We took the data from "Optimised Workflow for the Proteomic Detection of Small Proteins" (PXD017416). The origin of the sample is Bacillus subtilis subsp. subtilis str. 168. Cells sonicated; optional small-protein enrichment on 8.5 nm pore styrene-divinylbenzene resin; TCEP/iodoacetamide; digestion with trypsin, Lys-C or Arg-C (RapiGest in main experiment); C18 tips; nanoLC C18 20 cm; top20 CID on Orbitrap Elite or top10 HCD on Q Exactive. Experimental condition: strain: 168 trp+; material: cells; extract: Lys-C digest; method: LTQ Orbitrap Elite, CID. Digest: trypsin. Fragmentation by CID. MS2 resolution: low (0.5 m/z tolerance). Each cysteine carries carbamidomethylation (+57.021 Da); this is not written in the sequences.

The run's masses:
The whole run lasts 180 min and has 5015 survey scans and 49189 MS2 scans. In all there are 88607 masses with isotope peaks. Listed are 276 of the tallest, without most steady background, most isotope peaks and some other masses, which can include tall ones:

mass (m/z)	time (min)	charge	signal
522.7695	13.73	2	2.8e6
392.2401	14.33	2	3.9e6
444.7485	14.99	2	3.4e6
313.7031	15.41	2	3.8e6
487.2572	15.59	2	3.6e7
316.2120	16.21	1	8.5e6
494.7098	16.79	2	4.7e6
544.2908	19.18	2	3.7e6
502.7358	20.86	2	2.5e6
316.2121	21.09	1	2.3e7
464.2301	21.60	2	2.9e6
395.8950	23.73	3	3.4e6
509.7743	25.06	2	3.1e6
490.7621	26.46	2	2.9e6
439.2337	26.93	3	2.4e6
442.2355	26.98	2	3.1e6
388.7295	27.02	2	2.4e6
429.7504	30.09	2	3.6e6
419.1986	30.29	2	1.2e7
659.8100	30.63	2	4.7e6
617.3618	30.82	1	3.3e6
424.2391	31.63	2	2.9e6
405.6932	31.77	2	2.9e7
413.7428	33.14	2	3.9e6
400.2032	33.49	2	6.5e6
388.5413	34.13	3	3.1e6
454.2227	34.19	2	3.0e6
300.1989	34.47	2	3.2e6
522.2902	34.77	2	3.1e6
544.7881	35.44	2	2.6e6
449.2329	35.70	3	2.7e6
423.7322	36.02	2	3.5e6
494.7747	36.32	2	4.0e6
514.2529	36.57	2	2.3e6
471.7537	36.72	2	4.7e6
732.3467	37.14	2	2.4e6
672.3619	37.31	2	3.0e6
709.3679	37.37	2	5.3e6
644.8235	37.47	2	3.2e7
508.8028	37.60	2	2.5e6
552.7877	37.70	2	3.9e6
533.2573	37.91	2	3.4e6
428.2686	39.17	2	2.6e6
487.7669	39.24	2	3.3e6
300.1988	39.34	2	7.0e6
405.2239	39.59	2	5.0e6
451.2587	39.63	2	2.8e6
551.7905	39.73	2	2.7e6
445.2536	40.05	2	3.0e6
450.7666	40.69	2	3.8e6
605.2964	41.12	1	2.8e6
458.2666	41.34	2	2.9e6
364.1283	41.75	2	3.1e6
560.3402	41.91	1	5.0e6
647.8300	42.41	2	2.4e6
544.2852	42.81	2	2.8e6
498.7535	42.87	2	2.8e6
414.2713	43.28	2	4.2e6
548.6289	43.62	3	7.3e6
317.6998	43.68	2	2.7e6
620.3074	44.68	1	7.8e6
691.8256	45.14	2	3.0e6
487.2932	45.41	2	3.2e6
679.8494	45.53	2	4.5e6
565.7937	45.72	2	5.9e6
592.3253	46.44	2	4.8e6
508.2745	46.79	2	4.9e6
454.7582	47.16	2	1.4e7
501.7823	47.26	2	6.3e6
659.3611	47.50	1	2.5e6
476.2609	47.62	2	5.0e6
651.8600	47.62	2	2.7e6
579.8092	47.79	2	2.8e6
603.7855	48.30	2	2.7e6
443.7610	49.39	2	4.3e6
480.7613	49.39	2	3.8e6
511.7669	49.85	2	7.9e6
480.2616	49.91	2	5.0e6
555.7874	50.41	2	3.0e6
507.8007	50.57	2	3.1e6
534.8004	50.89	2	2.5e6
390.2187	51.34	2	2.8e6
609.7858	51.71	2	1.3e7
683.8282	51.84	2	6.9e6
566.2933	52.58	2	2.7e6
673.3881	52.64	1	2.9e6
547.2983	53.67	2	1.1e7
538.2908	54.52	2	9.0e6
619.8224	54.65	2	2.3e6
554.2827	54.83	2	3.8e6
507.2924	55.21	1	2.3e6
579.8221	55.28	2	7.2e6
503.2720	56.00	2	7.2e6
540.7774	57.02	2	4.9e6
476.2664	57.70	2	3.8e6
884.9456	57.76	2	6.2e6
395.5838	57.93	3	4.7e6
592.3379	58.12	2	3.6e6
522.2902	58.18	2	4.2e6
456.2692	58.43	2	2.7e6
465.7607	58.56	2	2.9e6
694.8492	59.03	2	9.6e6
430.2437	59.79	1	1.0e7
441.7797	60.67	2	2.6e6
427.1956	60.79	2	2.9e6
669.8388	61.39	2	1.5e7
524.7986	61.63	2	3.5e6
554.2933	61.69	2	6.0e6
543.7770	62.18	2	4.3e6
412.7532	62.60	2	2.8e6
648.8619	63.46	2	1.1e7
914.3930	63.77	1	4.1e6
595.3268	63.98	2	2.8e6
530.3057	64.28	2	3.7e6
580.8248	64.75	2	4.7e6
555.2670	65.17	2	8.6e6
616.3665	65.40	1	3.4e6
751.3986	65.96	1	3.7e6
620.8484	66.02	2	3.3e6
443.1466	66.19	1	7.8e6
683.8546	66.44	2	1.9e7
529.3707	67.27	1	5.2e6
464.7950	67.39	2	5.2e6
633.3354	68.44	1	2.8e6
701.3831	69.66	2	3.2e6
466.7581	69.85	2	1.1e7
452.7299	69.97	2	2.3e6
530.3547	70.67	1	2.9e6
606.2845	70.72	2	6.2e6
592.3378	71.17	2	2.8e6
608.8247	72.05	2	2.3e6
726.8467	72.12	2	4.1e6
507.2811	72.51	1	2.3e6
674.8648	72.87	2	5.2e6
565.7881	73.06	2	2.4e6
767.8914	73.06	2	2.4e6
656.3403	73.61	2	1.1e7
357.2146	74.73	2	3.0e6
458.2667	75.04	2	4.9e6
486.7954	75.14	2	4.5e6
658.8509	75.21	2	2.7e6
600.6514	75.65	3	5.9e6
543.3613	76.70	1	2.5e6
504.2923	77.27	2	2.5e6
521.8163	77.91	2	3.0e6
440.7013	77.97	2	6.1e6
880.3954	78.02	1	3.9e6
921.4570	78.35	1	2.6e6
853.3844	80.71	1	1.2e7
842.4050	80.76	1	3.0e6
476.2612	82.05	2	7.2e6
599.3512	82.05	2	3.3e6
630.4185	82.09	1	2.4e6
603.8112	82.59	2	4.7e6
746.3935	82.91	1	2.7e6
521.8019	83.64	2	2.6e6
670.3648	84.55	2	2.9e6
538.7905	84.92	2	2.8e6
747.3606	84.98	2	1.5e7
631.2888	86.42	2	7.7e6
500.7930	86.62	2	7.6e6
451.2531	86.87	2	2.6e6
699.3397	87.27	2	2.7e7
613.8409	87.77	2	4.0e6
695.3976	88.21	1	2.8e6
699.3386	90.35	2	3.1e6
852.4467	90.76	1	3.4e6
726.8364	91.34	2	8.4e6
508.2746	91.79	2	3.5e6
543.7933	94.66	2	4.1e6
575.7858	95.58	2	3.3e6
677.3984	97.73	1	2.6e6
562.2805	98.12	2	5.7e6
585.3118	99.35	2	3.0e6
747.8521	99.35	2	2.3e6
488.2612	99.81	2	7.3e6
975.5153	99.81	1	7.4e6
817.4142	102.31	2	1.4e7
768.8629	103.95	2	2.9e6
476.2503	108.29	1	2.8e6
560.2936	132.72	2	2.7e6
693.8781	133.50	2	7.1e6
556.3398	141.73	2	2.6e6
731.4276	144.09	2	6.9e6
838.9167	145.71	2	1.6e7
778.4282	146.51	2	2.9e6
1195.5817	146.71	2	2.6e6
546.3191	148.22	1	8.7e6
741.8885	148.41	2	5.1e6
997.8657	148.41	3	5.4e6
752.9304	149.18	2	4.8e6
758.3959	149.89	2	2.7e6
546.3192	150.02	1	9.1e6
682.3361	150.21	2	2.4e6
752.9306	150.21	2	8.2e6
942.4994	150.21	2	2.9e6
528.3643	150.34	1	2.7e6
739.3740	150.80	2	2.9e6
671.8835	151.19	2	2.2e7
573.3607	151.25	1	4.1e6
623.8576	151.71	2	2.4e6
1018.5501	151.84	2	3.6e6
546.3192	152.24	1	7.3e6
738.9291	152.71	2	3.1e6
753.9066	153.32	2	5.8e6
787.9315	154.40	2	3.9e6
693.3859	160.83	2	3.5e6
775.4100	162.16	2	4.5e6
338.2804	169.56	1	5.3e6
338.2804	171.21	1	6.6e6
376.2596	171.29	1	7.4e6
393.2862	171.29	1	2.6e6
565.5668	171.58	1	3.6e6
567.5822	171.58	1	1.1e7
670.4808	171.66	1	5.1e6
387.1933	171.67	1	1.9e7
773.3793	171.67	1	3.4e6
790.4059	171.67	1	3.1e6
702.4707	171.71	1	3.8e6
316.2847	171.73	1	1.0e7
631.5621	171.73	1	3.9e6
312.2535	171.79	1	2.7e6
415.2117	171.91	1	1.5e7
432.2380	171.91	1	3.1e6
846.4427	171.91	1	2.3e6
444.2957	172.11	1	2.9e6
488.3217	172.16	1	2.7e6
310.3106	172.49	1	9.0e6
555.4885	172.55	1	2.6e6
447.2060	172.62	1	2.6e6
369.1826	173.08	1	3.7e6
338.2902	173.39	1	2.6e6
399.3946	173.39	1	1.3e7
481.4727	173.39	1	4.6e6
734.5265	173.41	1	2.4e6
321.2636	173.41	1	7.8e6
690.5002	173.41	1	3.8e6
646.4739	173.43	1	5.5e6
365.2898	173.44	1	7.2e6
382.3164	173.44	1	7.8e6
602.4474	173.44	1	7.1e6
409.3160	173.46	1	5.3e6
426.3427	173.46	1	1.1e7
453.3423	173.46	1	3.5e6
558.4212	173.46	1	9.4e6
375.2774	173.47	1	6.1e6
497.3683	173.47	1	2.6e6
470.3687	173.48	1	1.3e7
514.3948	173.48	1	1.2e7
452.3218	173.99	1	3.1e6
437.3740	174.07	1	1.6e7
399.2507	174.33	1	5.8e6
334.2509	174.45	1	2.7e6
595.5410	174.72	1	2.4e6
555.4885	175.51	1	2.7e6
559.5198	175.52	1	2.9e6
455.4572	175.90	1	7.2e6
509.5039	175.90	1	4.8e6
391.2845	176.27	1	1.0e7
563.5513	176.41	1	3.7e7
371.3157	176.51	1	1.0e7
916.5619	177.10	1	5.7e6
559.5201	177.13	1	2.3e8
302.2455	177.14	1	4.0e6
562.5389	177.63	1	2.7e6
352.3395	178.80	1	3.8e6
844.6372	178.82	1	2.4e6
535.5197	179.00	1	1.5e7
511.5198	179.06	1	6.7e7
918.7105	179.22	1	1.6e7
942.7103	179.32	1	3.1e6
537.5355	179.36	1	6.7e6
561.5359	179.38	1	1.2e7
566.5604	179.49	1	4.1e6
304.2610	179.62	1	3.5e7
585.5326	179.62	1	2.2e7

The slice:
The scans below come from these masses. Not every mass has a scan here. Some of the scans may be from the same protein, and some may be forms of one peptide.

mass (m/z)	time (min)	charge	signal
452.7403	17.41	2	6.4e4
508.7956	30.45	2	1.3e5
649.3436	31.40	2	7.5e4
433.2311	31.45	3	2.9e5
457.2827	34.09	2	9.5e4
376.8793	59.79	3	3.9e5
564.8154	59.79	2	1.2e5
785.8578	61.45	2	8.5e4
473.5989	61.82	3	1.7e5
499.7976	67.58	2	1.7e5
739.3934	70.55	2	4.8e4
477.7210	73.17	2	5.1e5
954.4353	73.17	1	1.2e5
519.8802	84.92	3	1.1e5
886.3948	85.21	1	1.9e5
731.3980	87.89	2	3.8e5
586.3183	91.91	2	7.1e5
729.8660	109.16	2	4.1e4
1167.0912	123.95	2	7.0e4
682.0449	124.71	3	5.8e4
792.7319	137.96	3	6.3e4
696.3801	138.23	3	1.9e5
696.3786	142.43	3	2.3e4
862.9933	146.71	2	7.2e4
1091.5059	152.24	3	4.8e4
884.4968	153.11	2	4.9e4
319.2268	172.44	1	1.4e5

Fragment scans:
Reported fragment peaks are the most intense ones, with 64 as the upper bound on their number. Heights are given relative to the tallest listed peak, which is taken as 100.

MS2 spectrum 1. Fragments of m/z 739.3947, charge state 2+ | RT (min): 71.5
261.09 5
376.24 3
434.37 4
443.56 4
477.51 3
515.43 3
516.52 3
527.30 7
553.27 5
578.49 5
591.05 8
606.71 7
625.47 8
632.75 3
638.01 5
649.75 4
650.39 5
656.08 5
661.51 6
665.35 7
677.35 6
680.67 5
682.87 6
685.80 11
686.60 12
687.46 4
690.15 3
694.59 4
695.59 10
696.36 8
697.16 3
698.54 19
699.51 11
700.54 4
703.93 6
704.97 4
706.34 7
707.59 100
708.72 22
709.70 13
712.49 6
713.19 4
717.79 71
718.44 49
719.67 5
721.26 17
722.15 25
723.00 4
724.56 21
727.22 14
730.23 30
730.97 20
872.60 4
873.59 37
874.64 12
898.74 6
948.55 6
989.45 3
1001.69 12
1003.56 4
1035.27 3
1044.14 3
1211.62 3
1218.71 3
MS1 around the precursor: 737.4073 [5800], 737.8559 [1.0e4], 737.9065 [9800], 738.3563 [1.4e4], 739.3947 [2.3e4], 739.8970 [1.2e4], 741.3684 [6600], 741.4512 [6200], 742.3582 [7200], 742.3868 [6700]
Assignment: (carb)-ANM(ox)TKPVVGFIGGK
Confidence: 80%
Lower-ranked matches: none
Protein: Succinate--CoA ligase [ADP-forming] subunit alpha (sucD, P80865), if the peptide is right
Fragment matches: 261.09 y3; 376.24 b3; 578.49 y6; 625.47 y12++; 677.35 y7; 730.23 p-H2O++; 873.59 y9; 874.64 y9 iso1; 1001.69 y10

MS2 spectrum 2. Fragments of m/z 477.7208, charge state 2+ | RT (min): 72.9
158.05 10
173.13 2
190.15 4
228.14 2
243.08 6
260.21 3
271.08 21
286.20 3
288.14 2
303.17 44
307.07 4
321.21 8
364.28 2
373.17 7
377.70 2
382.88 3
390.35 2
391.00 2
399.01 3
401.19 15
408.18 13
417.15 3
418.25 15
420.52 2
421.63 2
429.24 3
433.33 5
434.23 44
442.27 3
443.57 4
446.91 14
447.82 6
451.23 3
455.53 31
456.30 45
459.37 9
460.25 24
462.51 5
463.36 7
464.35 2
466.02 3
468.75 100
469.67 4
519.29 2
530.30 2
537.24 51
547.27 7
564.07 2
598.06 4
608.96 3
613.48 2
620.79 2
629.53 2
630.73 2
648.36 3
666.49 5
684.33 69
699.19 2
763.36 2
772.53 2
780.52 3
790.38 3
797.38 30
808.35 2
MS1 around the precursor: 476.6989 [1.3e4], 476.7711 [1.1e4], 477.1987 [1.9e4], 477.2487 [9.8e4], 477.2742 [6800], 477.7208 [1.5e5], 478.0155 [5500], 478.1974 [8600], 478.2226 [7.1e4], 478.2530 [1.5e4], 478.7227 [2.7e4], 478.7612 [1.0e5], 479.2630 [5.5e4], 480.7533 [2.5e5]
Assignment: (carb)-NLFETCK
Confidence: 90%
Lower-ranked matches: none
Protein: Succinate--CoA ligase [ADP-forming] subunit alpha (sucD, P80865)
Fragment matches: 158.05 b1; 243.08 a2; 271.08 b2; 307.07 y2; 401.19 b3-NH3; 408.18 y3; 418.25 b3; 468.75 p-H2O++; 530.30 b4-NH3; 537.24 y4; 547.27 b4; 648.36 b5; 684.33 y5; 790.38 b6-H2O; 797.38 y6; 808.35 b6

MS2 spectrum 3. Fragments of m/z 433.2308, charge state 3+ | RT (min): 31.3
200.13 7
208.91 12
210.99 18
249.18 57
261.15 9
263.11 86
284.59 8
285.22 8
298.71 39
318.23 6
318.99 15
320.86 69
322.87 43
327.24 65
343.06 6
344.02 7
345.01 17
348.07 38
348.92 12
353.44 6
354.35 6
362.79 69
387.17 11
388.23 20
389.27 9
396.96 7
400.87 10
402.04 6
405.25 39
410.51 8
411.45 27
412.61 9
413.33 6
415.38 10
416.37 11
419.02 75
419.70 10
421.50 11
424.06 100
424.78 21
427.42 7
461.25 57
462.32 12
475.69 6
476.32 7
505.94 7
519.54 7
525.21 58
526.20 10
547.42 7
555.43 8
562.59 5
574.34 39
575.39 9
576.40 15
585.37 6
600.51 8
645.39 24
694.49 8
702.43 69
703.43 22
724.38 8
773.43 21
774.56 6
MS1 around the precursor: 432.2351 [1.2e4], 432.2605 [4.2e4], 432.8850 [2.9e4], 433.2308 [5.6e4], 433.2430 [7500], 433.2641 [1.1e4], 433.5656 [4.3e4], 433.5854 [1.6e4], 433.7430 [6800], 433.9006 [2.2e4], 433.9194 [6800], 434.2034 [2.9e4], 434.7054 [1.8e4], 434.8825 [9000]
Assignment: (carb)-RMGHAGAIISGGK
Confidence: 80%
Lower-ranked matches: none
Protein: Succinate--CoA ligase [ADP-forming] subunit alpha (sucD, P80865), if the peptide is right
Fragment matches: 200.13 b1; 261.15 y3; 263.11 b4++; 298.71 b5++; 327.24 b6++; 348.07 y4; 362.79 b7++; 387.17 y9++; 388.23 b3; 419.02 b8++; 461.25 y5; 462.32 y5 iso1; 525.21 b4; 526.20 b4 iso1; 574.34 y6; 575.39 y6 iso1; 576.40 b12++; 645.39 y7; 702.43 y8; 703.43 y8 iso1; 724.38 b7; 773.43 y9; 774.56 y9 iso1

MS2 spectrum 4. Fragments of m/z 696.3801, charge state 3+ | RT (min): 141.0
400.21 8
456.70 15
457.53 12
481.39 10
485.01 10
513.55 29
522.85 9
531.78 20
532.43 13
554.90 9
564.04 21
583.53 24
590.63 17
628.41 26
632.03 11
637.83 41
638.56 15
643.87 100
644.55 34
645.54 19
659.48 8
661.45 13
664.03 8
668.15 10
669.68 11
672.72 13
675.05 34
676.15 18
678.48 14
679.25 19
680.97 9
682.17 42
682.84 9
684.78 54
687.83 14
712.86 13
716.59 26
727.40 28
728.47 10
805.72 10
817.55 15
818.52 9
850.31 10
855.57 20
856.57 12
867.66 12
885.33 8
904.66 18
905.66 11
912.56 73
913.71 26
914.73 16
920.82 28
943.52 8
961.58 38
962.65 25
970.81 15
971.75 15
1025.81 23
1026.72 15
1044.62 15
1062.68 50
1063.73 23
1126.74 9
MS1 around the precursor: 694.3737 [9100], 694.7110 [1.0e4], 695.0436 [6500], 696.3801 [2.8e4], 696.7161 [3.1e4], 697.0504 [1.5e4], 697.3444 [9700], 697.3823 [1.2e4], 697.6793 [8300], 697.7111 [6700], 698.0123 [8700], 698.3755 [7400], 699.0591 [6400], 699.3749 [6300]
Assignment: (carb)-DTRVIVQGITGSTALFHTK
Confidence: 60%
Lower-ranked matches: none
Protein: Succinate--CoA ligase [ADP-forming] subunit alpha (sucD, P80865), if the peptide is right
Fragment matches: 400.21 y7-H2O++; 481.39 y9++; 513.55 b9++; 532.43 y4; 564.04 b10++; 628.41 b5; 643.87 y18+++; 680.97 y13++; 716.59 y6; 817.55 y7; 818.52 y7 iso1; 855.57 b7; 856.57 b7 iso1; 904.66 y8; 905.66 y8 iso1; 912.56 b8; 913.71 b8 iso1; 920.82 b17++; 961.58 y9; 962.65 y9 iso1; 1062.68 y10; 1063.73 y10 iso1; 1126.74 b10

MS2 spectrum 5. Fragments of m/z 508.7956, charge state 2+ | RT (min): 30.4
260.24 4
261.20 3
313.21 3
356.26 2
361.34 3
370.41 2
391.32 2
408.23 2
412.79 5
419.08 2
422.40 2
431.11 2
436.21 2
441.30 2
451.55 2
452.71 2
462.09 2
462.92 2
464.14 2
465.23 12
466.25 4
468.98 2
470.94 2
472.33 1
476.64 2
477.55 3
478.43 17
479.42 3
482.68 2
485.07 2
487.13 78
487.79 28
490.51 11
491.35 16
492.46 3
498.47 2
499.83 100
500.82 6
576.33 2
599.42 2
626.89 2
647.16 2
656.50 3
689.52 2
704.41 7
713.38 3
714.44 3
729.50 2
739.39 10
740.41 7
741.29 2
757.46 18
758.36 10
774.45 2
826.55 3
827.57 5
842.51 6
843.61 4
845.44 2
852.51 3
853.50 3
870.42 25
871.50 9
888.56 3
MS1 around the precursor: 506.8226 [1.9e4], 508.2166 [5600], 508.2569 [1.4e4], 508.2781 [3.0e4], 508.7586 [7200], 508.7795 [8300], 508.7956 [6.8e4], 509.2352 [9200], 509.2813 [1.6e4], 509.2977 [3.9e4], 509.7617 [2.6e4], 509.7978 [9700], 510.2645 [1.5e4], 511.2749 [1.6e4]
Assignment: (carb)-IRGAGTGTIK
Confidence: 85%
Lower-ranked matches: none
Protein: UDP-N-acetylglucosamine 1-carboxyvinyltransferase 1 (murAA, P70965)
Fragment matches: 260.24 y2; 313.21 b2; 361.34 y3; 441.30 b4; 499.83 p-H2O++; 599.42 b6; 656.50 b7; 704.41 y8; 739.39 b8-H2O; 757.46 b8; 758.36 b8 iso1; 852.51 b9-H2O; 853.50 b9-NH3; 870.42 b9; 871.50 b9 iso1

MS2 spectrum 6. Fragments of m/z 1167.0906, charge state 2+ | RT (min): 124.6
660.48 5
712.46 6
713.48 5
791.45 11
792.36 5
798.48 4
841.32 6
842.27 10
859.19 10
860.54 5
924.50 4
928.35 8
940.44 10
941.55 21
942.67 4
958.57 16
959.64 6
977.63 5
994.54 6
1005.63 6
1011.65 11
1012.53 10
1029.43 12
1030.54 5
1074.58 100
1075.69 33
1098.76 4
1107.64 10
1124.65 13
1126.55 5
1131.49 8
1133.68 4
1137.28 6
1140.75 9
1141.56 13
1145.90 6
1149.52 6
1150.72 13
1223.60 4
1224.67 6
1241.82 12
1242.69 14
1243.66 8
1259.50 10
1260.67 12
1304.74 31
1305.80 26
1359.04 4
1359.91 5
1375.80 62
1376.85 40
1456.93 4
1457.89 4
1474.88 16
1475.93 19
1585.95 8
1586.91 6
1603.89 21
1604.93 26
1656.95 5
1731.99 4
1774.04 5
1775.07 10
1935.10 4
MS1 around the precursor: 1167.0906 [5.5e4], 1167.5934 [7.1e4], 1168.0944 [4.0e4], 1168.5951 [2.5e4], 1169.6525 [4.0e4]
Assignment: TLNACGIEVAETPSVMGETLIK
Confidence: 90%
Lower-ranked matches: none
Protein: Succinate--CoA ligase [ADP-forming] subunit alpha (sucD, P80865)
Fragment matches: 660.48 y6; 712.46 b7-H2O; 791.45 y7; 792.36 y7 iso1; 841.32 b8-H2O; 842.27 b8-NH3; 859.19 y16++ or b8; 940.44 b9-H2O; 941.55 b9-NH3; 942.67 b9-NH3 iso1; 958.57 b9; 977.63 y9; 1011.65 b10-H2O; 1029.43 b10; 1030.54 b10 iso1; 1074.58 y10; 1075.69 y10 iso1; 1107.64 y21-H2O++; 1140.75 b11-H2O; 1141.56 b11-NH3; 1241.82 b12-H2O; 1242.69 b12-NH3; 1243.66 b12-NH3 iso1; 1259.50 b12; 1304.74 y12; 1305.80 y12 iso1; 1375.80 y13; 1376.85 y13 iso1; 1456.93 y14-H2O; 1474.88 y14; 1585.95 y15-H2O; 1603.89 y15; 1604.93 y15 iso1; 1656.95 b16-NH3; 1774.04 y17

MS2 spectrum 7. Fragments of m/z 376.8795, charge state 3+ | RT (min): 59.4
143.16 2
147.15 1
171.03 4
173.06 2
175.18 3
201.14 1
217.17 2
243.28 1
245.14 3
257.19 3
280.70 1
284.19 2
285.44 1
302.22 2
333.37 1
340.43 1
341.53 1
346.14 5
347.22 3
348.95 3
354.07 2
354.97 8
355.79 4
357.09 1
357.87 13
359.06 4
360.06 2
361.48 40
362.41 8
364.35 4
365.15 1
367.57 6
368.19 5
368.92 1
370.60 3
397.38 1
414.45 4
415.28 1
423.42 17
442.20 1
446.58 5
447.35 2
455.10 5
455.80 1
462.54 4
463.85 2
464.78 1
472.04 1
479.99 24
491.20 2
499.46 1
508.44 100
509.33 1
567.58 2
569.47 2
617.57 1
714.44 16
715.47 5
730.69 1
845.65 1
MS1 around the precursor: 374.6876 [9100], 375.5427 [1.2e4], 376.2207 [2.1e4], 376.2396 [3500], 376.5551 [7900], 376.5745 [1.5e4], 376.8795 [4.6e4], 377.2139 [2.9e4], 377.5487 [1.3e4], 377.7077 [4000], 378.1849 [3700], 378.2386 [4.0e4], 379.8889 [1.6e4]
Assignment: IGIMPGYIHK
Confidence: 99%
Lower-ranked matches: none
Protein: Succinate--CoA ligase [ADP-forming] subunit alpha (sucD, P80865)
Fragment matches: 171.03 b2; 357.87 y6++ or b7-H2O++; 423.42 y7++ or b8++; 479.99 y8++; 508.44 y9++; 714.44 y6; 715.47 y6 iso1

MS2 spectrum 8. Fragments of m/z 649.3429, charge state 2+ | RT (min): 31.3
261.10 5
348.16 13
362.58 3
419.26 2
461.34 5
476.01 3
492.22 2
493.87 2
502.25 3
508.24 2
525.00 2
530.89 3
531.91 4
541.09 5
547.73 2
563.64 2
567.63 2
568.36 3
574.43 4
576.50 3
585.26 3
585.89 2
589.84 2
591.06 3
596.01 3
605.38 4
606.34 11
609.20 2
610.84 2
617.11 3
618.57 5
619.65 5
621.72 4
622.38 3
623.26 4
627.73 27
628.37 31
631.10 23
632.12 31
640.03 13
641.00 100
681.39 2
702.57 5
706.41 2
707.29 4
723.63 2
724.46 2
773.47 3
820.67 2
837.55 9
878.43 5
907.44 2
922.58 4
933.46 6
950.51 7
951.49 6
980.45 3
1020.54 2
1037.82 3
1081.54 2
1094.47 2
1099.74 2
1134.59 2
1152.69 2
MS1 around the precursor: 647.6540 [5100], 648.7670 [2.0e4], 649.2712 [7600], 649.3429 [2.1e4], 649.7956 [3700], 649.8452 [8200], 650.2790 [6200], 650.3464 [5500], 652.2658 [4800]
Assignment: (carb)-RMGHAGAIISGGK
Confidence: 75%
Lower-ranked matches: none
Protein: Succinate--CoA ligase [ADP-forming] subunit alpha (sucD, P80865), if the peptide is right
Fragment matches: 261.10 y3; 348.16 y4; 461.34 y5; 508.24 b4-NH3; 568.36 a5; 574.43 y6; 628.37 y7-NH3; 640.03 p-H2O++; 702.57 y8; 706.41 b7-H2O; 707.29 b7-NH3; 724.46 b7; 773.47 y9; 837.55 b8; 922.58 a9; 933.46 b9-NH3; 1020.54 b10-NH3; 1081.54 y12-NH3; 1094.47 b11; 1134.59 b12-NH3

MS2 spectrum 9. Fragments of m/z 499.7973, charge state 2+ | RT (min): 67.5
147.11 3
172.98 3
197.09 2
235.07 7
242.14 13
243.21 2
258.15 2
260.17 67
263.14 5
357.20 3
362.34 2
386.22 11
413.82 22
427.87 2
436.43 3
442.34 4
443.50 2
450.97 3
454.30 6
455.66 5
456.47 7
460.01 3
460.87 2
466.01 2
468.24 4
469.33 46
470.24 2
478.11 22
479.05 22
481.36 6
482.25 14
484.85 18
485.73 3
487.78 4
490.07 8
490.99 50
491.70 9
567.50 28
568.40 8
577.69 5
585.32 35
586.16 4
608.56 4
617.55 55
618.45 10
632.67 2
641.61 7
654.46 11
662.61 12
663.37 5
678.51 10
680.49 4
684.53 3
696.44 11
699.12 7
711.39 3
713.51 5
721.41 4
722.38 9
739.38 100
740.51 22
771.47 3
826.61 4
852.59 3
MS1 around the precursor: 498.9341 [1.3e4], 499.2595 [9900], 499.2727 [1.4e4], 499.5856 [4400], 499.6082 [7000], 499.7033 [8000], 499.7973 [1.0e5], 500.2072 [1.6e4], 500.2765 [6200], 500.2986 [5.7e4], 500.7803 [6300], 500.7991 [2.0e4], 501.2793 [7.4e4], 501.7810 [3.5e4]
Assignment: (carb)-ELKPIDIK
Confidence: 90%
Lower-ranked matches: none
Protein: UDP-N-acetylglucosamine 1-carboxyvinyltransferase 1 (murAA, P70965)
Fragment matches: 147.11 y1; 172.98 b1; 242.14 y2-H2O; 258.15 a2; 260.17 y2; 386.22 a3; 413.82 y7++; 490.99 p-H2O++; 585.32 y5; 586.16 y5 iso1; 696.44 y6-NH3; 713.51 y6; 721.41 b6-H2O; 722.38 b6-NH3; 739.38 b6; 740.51 b6 iso1; 826.61 y7; 852.59 b7

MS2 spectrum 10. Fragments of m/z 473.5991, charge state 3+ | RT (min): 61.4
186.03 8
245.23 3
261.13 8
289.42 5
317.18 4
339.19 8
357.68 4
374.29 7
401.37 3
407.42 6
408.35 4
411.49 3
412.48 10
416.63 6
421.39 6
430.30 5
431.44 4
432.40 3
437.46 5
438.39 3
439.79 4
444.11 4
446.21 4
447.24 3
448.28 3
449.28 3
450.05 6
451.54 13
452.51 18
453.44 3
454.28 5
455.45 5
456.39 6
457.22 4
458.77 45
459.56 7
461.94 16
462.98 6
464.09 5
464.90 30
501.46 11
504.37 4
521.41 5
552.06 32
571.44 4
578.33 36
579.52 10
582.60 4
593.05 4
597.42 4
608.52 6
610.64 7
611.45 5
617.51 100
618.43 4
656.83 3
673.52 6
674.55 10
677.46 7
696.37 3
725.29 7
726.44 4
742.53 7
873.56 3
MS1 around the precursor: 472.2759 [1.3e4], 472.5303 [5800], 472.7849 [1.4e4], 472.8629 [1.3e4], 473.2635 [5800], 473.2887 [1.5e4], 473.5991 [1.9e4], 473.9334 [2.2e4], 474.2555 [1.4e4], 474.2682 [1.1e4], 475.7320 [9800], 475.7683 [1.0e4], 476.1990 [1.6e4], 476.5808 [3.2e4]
Assignment: ANMTKPVVGFIGGK
Confidence: 99%
Lower-ranked matches: none
Protein: Succinate--CoA ligase [ADP-forming] subunit alpha (sucD, P80865)
Fragment matches: 186.03 b2; 261.13 y3; 317.18 b3; 339.19 y7++; 374.29 y4; 412.48 b8-H2O++; 501.46 y10++; 521.41 y5; 552.06 y11++; 578.33 y6; 579.52 y6 iso1; 617.51 y12++; 674.55 y13++; 677.46 y7; 873.56 y9

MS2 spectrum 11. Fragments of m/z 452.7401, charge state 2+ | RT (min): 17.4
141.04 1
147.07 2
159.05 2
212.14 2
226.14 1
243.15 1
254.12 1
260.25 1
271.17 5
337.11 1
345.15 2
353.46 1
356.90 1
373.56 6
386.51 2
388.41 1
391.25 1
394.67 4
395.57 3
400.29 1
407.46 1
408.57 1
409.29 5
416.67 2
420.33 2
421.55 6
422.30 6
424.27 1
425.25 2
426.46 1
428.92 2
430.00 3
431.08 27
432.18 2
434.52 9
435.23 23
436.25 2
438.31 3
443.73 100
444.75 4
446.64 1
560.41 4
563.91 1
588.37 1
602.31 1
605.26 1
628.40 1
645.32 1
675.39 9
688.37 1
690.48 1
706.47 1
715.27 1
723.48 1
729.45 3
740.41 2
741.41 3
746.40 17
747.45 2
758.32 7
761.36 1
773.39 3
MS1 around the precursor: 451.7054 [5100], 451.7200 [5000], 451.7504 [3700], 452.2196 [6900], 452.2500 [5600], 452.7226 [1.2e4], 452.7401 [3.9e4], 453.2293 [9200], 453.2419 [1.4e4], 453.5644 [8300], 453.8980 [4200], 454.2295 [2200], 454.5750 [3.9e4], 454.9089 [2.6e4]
Assignment: GTADEK(carb)IK
Confidence: 85%
Lower-ranked matches: none
Protein: Succinate--CoA ligase [ADP-forming] subunit alpha (sucD, P80865)
Fragment matches: 147.07 y1; 159.05 b2; 212.14 b3-H2O; 431.08 y3; 432.18 y3 iso1; 443.73 p-H2O++; 560.41 y4; 675.39 y5; 729.45 y6-NH3; 741.41 b7-NH3; 746.40 y6; 747.45 y6 iso1; 758.32 b7

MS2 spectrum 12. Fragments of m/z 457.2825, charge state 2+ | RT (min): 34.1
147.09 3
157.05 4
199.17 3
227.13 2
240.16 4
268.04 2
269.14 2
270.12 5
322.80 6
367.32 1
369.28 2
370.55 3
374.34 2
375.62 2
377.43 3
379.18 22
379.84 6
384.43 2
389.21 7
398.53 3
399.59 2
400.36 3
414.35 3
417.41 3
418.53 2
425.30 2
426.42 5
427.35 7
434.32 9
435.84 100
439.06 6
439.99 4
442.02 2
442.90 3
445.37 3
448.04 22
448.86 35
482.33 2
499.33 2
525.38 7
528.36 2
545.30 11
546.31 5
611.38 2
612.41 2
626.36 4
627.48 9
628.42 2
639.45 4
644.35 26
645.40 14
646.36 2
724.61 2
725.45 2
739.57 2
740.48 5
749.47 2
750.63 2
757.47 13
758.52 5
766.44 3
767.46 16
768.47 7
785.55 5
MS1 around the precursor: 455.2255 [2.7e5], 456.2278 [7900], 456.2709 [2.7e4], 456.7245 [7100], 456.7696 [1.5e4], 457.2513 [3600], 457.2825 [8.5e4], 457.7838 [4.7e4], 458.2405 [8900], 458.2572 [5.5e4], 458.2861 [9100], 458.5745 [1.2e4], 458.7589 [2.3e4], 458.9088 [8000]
Assignment: (carb)-IIVRGGQK
Confidence: 80%
Lower-ranked matches: none
Protein: UDP-N-acetylglucosamine 1-carboxyvinyltransferase 1 (murAA, P70965), if the peptide is right
Fragment matches: 147.09 y1; 157.05 b1; 270.12 b2; 369.28 b3; 379.18 y7++; 389.21 y4; 448.04 p-H2O++; 525.38 b4; 528.36 y5-NH3; 545.30 y5; 546.31 y5 iso1; 626.36 y6-H2O; 639.45 b6; 644.35 y6; 645.40 y6 iso1; 740.48 y7-NH3; 749.47 b7-H2O; 757.47 y7; 758.52 y7 iso1; 767.46 b7; 768.47 b7 iso1

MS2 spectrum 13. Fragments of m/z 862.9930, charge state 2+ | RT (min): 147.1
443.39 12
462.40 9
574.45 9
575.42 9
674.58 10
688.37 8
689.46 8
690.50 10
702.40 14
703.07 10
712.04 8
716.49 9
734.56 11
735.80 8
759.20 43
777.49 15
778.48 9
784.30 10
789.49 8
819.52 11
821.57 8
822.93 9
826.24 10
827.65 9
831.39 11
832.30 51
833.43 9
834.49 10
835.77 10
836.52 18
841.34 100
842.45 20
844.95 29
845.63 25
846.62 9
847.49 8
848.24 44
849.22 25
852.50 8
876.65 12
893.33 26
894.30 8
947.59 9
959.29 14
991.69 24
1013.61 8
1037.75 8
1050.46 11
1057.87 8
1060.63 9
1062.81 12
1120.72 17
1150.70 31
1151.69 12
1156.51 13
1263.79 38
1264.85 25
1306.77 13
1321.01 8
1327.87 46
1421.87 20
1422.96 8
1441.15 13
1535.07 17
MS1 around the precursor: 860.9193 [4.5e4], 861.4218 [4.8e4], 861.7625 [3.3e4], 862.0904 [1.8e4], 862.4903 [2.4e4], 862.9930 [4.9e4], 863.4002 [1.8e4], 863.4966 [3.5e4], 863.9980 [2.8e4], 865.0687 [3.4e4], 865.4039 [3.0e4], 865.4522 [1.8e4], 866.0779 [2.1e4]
Assignment: NAVLPVIAASLLASEEK
Confidence: 90%
Lower-ranked matches: none
Protein: UDP-N-acetylglucosamine 1-carboxyvinyltransferase 1 (murAA, P70965)
Fragment matches: 689.46 b7-H2O; 690.50 b7-NH3; 789.49 y7; 876.65 y8; 947.59 y9; 1321.01 b14; 1327.87 y13; 1441.15 y14

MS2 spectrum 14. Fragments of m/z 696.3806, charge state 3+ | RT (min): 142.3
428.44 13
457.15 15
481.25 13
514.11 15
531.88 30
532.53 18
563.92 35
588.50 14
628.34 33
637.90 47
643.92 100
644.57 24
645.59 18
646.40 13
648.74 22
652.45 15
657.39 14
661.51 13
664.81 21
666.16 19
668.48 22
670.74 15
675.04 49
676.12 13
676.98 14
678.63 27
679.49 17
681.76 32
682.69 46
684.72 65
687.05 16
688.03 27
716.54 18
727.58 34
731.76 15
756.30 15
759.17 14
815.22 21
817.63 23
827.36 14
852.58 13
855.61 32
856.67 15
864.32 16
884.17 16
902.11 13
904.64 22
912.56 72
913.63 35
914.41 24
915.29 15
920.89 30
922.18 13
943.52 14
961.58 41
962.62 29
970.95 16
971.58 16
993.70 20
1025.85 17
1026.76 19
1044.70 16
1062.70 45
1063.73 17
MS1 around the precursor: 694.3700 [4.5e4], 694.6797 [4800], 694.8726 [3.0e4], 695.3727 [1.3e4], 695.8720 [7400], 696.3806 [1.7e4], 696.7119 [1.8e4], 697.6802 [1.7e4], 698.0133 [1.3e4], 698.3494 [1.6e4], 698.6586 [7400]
Assignment: (carb)-DTRVIVQGITGSTALFHTK
Confidence: 50%
Lower-ranked matches: none
Protein: Succinate--CoA ligase [ADP-forming] subunit alpha (sucD, P80865), if the peptide is right
Fragment matches: 428.44 b7++; 531.88 y10++; 563.92 b10++; 588.50 y11++; 628.34 b5; 643.92 y18+++; 716.54 y6; 727.58 b6; 817.63 y7; 855.61 b7; 856.67 b7 iso1; 904.64 y8; 912.56 b8; 913.63 b8 iso1; 920.89 b17++; 961.58 y9; 962.62 y9 iso1; 1062.70 y10; 1063.73 y10 iso1

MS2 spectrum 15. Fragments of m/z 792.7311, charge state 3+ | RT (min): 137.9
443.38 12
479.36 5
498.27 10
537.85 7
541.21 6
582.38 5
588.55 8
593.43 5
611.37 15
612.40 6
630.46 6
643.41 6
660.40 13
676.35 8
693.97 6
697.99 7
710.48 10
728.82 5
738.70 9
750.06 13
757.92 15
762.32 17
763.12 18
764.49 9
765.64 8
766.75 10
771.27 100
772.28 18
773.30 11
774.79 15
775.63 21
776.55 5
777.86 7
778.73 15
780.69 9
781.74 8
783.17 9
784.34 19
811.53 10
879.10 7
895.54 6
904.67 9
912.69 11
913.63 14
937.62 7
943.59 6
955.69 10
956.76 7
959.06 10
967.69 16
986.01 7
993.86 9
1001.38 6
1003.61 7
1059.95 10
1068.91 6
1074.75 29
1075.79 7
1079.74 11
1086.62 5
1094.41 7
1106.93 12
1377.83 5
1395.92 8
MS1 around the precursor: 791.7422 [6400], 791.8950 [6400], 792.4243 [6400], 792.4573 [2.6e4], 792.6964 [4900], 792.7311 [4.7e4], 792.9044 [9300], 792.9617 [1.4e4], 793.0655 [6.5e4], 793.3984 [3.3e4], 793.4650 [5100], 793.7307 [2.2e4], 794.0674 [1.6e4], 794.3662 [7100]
Assignment: (carb)-TLNACGIEVAETPSVMGETLIK
Confidence: 40%
Lower-ranked matches: none
Protein: Succinate--CoA ligase [ADP-forming] subunit alpha (sucD, P80865), if the peptide is right
Fragment matches: 443.38 b4; 537.85 y10++; 588.55 y11++; 660.40 y6 or b6; 967.69 y18++; 1001.38 b9; 1059.95 y20++; 1074.75 y10; 1075.79 y10 iso1; 1106.93 b21-H2O++

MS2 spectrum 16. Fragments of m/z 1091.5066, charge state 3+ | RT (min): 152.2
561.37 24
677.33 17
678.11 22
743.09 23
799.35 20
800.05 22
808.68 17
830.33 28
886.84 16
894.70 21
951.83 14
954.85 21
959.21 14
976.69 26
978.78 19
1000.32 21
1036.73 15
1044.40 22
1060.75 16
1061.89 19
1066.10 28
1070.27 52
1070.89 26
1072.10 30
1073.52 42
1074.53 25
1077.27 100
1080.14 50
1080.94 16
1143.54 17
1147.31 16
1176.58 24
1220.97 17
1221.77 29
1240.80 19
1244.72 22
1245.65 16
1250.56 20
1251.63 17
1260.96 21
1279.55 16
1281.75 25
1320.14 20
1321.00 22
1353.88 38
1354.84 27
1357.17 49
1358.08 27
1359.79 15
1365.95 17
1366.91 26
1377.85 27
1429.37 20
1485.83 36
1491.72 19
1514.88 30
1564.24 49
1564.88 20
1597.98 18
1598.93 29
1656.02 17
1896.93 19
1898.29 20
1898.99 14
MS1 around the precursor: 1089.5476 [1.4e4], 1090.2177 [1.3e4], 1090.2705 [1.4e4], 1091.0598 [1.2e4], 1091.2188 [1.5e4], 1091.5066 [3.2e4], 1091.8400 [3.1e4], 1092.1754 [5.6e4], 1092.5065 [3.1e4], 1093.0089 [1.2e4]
Assignment: (carb)-AFNEDPDTHAVIMIGEIGGTAEEEAAEWVK
Confidence: 35%
Lower-ranked matches: none
Protein: Succinate--CoA ligase [ADP-forming] subunit alpha (sucD, P80865), if the peptide is right
Fragment matches: 561.37 y4; 743.09 b13++; 1070.27 b9; 1073.52 y9-NH3; 1074.53 y9-NH3 iso1; 1240.80 b11; 1244.72 y11-H2O; 1245.65 y11-H2O iso1; 1353.88 b12; 1354.84 b12 iso1; 1359.79 y13-NH3; 1597.98 b14; 1896.93 b17

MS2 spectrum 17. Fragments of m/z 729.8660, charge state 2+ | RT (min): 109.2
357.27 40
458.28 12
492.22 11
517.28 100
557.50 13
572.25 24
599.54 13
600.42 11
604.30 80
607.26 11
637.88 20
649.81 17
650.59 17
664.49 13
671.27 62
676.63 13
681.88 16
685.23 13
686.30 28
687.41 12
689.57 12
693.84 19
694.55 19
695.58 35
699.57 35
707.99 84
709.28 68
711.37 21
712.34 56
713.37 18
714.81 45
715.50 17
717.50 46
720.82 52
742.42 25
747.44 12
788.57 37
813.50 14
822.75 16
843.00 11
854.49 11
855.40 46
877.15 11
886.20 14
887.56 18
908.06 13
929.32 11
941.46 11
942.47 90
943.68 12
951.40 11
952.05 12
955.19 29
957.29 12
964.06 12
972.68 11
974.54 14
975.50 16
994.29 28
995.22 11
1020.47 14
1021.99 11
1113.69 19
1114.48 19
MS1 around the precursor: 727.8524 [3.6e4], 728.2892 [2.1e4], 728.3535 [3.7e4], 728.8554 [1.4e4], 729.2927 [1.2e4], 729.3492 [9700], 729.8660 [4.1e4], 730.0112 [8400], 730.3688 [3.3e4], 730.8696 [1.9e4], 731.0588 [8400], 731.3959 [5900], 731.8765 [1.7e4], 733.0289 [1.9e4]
Assignment: (carb)-NGDEIVALSPICK
Confidence: 35%
Lower-ranked matches: none
Protein: Menaquinol:cytochrome c reductase iron-sulfur subunit (qcrA, P46911), if the peptide is right
Fragment matches: 517.28 y4; 572.25 b5; 604.30 y5; 671.27 b6; 717.50 y6; 720.82 p-H2O++; 742.42 b7; 788.57 y7; 855.40 b8; 887.56 y8; 942.47 b9

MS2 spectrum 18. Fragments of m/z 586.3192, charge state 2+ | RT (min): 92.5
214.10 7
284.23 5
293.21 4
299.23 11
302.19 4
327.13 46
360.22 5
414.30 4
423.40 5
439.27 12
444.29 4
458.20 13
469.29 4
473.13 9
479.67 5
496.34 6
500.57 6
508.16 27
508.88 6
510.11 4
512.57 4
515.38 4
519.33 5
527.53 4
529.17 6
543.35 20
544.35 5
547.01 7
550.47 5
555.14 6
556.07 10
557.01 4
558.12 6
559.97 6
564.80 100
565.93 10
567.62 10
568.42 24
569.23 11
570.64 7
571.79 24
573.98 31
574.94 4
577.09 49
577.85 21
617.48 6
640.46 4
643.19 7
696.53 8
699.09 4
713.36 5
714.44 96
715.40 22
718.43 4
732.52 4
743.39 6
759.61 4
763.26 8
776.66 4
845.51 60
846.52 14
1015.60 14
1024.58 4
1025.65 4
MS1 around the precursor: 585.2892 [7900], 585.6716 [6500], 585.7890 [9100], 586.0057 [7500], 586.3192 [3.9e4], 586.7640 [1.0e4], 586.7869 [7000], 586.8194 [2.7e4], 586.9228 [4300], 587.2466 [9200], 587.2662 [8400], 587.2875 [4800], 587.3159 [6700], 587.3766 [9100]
Assignment: (carb)-IGIMPGYIHK
Confidence: 85%
Lower-ranked matches: none
Protein: Succinate--CoA ligase [ADP-forming] subunit alpha (sucD, P80865)
Fragment matches: 214.10 b2; 284.23 y2; 299.23 a3; 327.13 b3; 423.40 y7++; 458.20 b4; 543.35 y4-NH3; 544.35 y4-NH3 iso1; 577.09 p-H2O++; 617.48 y5; 714.44 y6; 715.40 y6 iso1; 845.51 y7; 846.52 y7 iso1; 1015.60 y9; 1025.65 b9

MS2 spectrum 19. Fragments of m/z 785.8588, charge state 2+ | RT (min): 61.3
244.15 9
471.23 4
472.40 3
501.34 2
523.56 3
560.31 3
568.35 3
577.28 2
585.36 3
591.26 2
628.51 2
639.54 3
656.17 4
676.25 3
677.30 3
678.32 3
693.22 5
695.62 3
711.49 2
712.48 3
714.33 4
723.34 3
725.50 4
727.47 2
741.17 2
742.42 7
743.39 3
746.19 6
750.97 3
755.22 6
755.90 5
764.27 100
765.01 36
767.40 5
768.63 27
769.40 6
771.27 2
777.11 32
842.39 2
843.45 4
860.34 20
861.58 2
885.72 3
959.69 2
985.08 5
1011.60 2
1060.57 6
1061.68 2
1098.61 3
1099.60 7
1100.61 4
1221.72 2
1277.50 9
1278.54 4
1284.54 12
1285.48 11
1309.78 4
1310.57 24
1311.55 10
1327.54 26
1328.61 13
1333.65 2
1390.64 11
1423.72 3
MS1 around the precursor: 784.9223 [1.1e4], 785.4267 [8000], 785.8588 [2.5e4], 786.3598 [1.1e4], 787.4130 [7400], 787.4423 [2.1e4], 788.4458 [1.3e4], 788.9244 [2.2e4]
Assignment: (carb)-HLGCTVNWNSDPK
Confidence: 90%
Lower-ranked matches: none
Protein: Menaquinol:cytochrome c reductase iron-sulfur subunit (qcrA, P46911)
Fragment matches: 244.15 y2; 560.31 y5; 693.22 b6-H2O; 777.11 p-H2O++; 842.39 y7-H2O; 843.45 y7-NH3; 860.34 y7; 1060.57 y9; 1061.68 y9 iso1; 1277.50 y11; 1278.54 y11 iso1; 1310.57 b11-NH3; 1311.55 b11-NH3 iso1; 1327.54 b11; 1328.61 b11 iso1; 1390.64 y12

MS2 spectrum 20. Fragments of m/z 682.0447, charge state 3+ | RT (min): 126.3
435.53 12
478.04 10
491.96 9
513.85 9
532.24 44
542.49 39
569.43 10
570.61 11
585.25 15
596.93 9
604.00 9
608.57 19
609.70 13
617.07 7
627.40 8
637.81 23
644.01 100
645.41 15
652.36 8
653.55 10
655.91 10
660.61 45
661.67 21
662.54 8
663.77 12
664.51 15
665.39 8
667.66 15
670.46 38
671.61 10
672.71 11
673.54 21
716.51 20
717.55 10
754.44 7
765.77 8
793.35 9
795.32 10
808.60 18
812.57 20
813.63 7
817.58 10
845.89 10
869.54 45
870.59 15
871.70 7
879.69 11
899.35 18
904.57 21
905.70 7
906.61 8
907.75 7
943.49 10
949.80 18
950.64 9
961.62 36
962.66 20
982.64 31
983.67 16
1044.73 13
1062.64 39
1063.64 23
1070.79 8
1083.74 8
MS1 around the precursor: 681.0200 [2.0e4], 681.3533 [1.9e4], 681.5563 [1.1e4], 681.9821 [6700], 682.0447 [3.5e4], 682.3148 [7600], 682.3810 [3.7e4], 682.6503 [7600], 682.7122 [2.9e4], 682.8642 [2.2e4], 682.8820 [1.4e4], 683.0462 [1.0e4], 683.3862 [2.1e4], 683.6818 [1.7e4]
Assignment: DTRVIVQGITGSTALFHTK
Confidence: 99%
Lower-ranked matches: none
Protein: Succinate--CoA ligase [ADP-forming] subunit alpha (sucD, P80865)
Fragment matches: 435.53 b8++; 491.96 b9++; 532.24 y4 or y10++; 542.49 b10++; 617.07 y12++; 627.40 y5-H2O; 644.01 y18+++; 645.41 y5; 716.51 y6; 717.55 y6 iso1; 812.57 b7; 813.63 b7 iso1; 817.58 y7; 869.54 b8; 870.59 b8 iso1; 899.35 b17++; 904.57 y8; 949.80 b18++; 961.62 y9; 962.66 y9 iso1; 982.64 b9; 983.67 b9 iso1; 1062.64 y10; 1063.64 y10 iso1; 1083.74 b10

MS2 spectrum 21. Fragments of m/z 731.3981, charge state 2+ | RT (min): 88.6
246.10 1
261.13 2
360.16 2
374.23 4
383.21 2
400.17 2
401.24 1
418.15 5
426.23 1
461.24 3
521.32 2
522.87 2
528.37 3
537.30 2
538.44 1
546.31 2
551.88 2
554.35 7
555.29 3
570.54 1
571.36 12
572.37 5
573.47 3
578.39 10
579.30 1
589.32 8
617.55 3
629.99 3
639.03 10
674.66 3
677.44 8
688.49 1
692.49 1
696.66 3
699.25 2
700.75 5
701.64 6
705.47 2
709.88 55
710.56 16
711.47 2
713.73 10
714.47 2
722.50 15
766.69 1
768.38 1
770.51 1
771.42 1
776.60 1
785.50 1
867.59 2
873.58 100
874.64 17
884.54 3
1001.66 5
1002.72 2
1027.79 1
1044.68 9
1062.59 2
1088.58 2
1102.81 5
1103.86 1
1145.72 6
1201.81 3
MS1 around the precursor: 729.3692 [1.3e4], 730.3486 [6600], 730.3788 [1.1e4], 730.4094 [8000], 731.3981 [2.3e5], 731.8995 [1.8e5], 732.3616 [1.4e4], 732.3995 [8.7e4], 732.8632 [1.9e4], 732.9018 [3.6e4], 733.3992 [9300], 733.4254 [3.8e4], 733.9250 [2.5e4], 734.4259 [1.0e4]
Relative to scan 10, this peptide measures about 43.01 Da heavier. Shared peaks include that scan's y4, y5, y6, y7 and y9. Moved by the same mass, divided by the ion's charge: that scan's y10++ to 522.87, y12++ to 639.03.
Assignment: ANMTK(carb)PVVGFIGGK
Confidence: 70%
Lower-ranked matches: (carb)-ANMTKPVVGFIGGK, probability 20%
Protein: Succinate--CoA ligase [ADP-forming] subunit alpha (sucD, P80865)
Fragment matches, taking the likeliest candidate: 374.23 y4; 418.15 b4; 521.32 y5; 522.87 y10++; 571.36 b5-H2O; 578.39 y6; 579.30 y6 iso1; 589.32 b5; 639.03 y12++; 677.44 y7; 722.50 p-H2O++; 873.58 y9; 874.64 y9 iso1; 884.54 b8; 1044.68 y10; 1088.58 b10; 1145.72 y11; 1201.81 b11

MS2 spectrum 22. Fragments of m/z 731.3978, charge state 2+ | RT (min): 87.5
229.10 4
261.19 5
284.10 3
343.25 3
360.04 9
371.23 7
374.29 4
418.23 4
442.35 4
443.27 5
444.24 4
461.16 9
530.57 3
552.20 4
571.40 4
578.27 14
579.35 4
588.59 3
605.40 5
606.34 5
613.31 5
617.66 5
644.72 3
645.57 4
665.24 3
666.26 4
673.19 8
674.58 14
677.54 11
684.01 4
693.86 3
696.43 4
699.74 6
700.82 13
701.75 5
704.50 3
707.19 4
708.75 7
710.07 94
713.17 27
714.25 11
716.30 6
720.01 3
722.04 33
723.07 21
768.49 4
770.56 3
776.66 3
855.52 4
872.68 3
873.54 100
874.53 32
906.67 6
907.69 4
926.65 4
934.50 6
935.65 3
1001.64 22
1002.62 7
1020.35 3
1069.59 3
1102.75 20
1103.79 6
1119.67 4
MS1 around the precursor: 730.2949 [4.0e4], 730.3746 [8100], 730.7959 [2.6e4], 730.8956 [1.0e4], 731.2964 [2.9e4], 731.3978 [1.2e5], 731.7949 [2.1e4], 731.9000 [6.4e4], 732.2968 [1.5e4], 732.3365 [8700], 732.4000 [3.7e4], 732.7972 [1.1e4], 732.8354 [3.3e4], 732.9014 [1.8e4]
Relative to scan 10, this peptide measures about 43.01 Da heavier. The peaks in common include scan 10's y3, y4, y6, y7, y9 and y13++. Moved by the same mass: scan 10's b2 to 229.10, b3 to 360.04.
Assignment: (carb)-ANMTKPVVGFIGGK
Confidence: 85%
Lower-ranked matches: none
Protein: Succinate--CoA ligase [ADP-forming] subunit alpha (sucD, P80865)
Fragment matches: 229.10 b2; 261.19 y3; 343.25 b3-NH3; 360.04 b3; 374.29 y4; 443.27 b4-H2O; 461.16 b4; 571.40 b5-H2O; 578.27 y6; 579.35 y6 iso1; 674.58 y13++; 677.54 y7; 722.04 p-H2O++; 768.49 b7-NH3; 873.54 y9; 874.53 y9 iso1; 1001.64 y10; 1002.62 y10 iso1; 1102.75 y11; 1103.79 y11 iso1

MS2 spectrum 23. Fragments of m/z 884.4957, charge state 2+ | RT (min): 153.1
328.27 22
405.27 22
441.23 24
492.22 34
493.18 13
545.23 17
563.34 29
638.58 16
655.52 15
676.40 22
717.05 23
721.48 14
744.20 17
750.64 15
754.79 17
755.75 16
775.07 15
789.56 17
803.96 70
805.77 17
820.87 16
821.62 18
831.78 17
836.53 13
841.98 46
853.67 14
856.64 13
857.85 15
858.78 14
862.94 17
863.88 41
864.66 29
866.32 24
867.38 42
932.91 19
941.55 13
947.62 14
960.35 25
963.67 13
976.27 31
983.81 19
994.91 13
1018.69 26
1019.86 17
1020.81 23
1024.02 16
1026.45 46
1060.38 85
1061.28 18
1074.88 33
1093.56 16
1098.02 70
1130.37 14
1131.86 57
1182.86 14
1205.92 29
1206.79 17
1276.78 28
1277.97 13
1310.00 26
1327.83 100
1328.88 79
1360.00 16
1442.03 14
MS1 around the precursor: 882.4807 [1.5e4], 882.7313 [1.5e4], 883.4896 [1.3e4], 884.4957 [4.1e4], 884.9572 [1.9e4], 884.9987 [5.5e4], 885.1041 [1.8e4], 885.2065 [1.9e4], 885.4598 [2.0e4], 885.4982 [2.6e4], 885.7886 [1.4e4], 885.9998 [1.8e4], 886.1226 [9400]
Relative to scan 13, this peptide measures about 43.01 Da heavier. Recurring here: scan 13's y7, y9 and y13.
Assignment: (carb)-NAVLPVIAASLLASEEK
Confidence: 90%
Lower-ranked matches: none
Protein: UDP-N-acetylglucosamine 1-carboxyvinyltransferase 1 (murAA, P70965)
Fragment matches: 328.27 b3; 405.27 y3; 441.23 b4; 492.22 y4; 493.18 y4 iso1; 545.23 y5-H2O; 563.34 y5; 676.40 y6; 750.64 b7; 789.56 y7; 821.62 b8; 947.62 y9; 1018.69 y10; 1019.86 y10 iso1; 1131.86 y11; 1205.92 b12; 1206.79 b12 iso1; 1276.78 b13; 1277.97 b13 iso1; 1327.83 y13; 1328.88 y13 iso1

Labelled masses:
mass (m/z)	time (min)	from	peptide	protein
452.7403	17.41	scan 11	GTADEK(carb)IK	sucD
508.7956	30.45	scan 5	(carb)-IRGAGTGTIK	murAA
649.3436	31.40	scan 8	(carb)-RMGHAGAIISGGK (uncertain)	sucD, if the peptide is right
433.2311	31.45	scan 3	(carb)-RMGHAGAIISGGK (uncertain)	sucD, if the peptide is right
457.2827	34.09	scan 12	(carb)-IIVRGGQK (uncertain)	murAA, if the peptide is right
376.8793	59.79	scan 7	IGIMPGYIHK	sucD
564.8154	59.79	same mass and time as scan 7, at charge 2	IGIMPGYIHK	sucD
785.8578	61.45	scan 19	(carb)-HLGCTVNWNSDPK	qcrA
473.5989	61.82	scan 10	ANMTKPVVGFIGGK	sucD
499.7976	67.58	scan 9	(carb)-ELKPIDIK	murAA
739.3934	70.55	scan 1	(carb)-ANM(ox)TKPVVGFIGGK (uncertain)	sucD, if the peptide is right
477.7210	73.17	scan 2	(carb)-NLFETCK	sucD
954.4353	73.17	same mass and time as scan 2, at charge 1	(carb)-NLFETCK	sucD
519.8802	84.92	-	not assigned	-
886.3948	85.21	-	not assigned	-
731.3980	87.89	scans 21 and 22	(carb)-ANMTKPVVGFIGGK	sucD
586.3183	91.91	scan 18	(carb)-IGIMPGYIHK	sucD
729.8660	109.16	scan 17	(carb)-NGDEIVALSPICK (only a guess)	qcrA, if the peptide is right
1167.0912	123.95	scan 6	TLNACGIEVAETPSVMGETLIK	sucD
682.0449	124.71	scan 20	DTRVIVQGITGSTALFHTK	sucD
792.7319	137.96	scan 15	(carb)-TLNACGIEVAETPSVMGETLIK (only a guess)	sucD, if the peptide is right
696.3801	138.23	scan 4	(carb)-DTRVIVQGITGSTALFHTK (uncertain)	sucD, if the peptide is right
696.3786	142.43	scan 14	(carb)-DTRVIVQGITGSTALFHTK (only a guess)	sucD, if the peptide is right
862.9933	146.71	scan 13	NAVLPVIAASLLASEEK	murAA
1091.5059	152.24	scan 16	(carb)-AFNEDPDTHAVIMIGEIGGTAEEEAAEWVK (only a guess)	sucD, if the peptide is right
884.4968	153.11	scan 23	(carb)-NAVLPVIAASLLASEEK	murAA
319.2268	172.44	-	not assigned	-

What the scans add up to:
- Scans 2, 6, 7, 10, 11, 18, 20, 21 and 22: 6 peptides of Succinate--CoA ligase [ADP-forming] subunit alpha (sucD, P80865). These scans cover residues 8-26, 135-144, 224-237, 257-286 and 292-298 of its 300 residues. Scans 1, 3, 4, 8, 14, 15 and 16 may belong here too.
- Scans 5, 9, 13 and 23: 3 peptides of UDP-N-acetylglucosamine 1-carboxyvinyltransferase 1 (murAA, P70965). These scans cover residues 23-39, 207-216 and 289-296 of its 436 residues. Scan 12 may belong here too.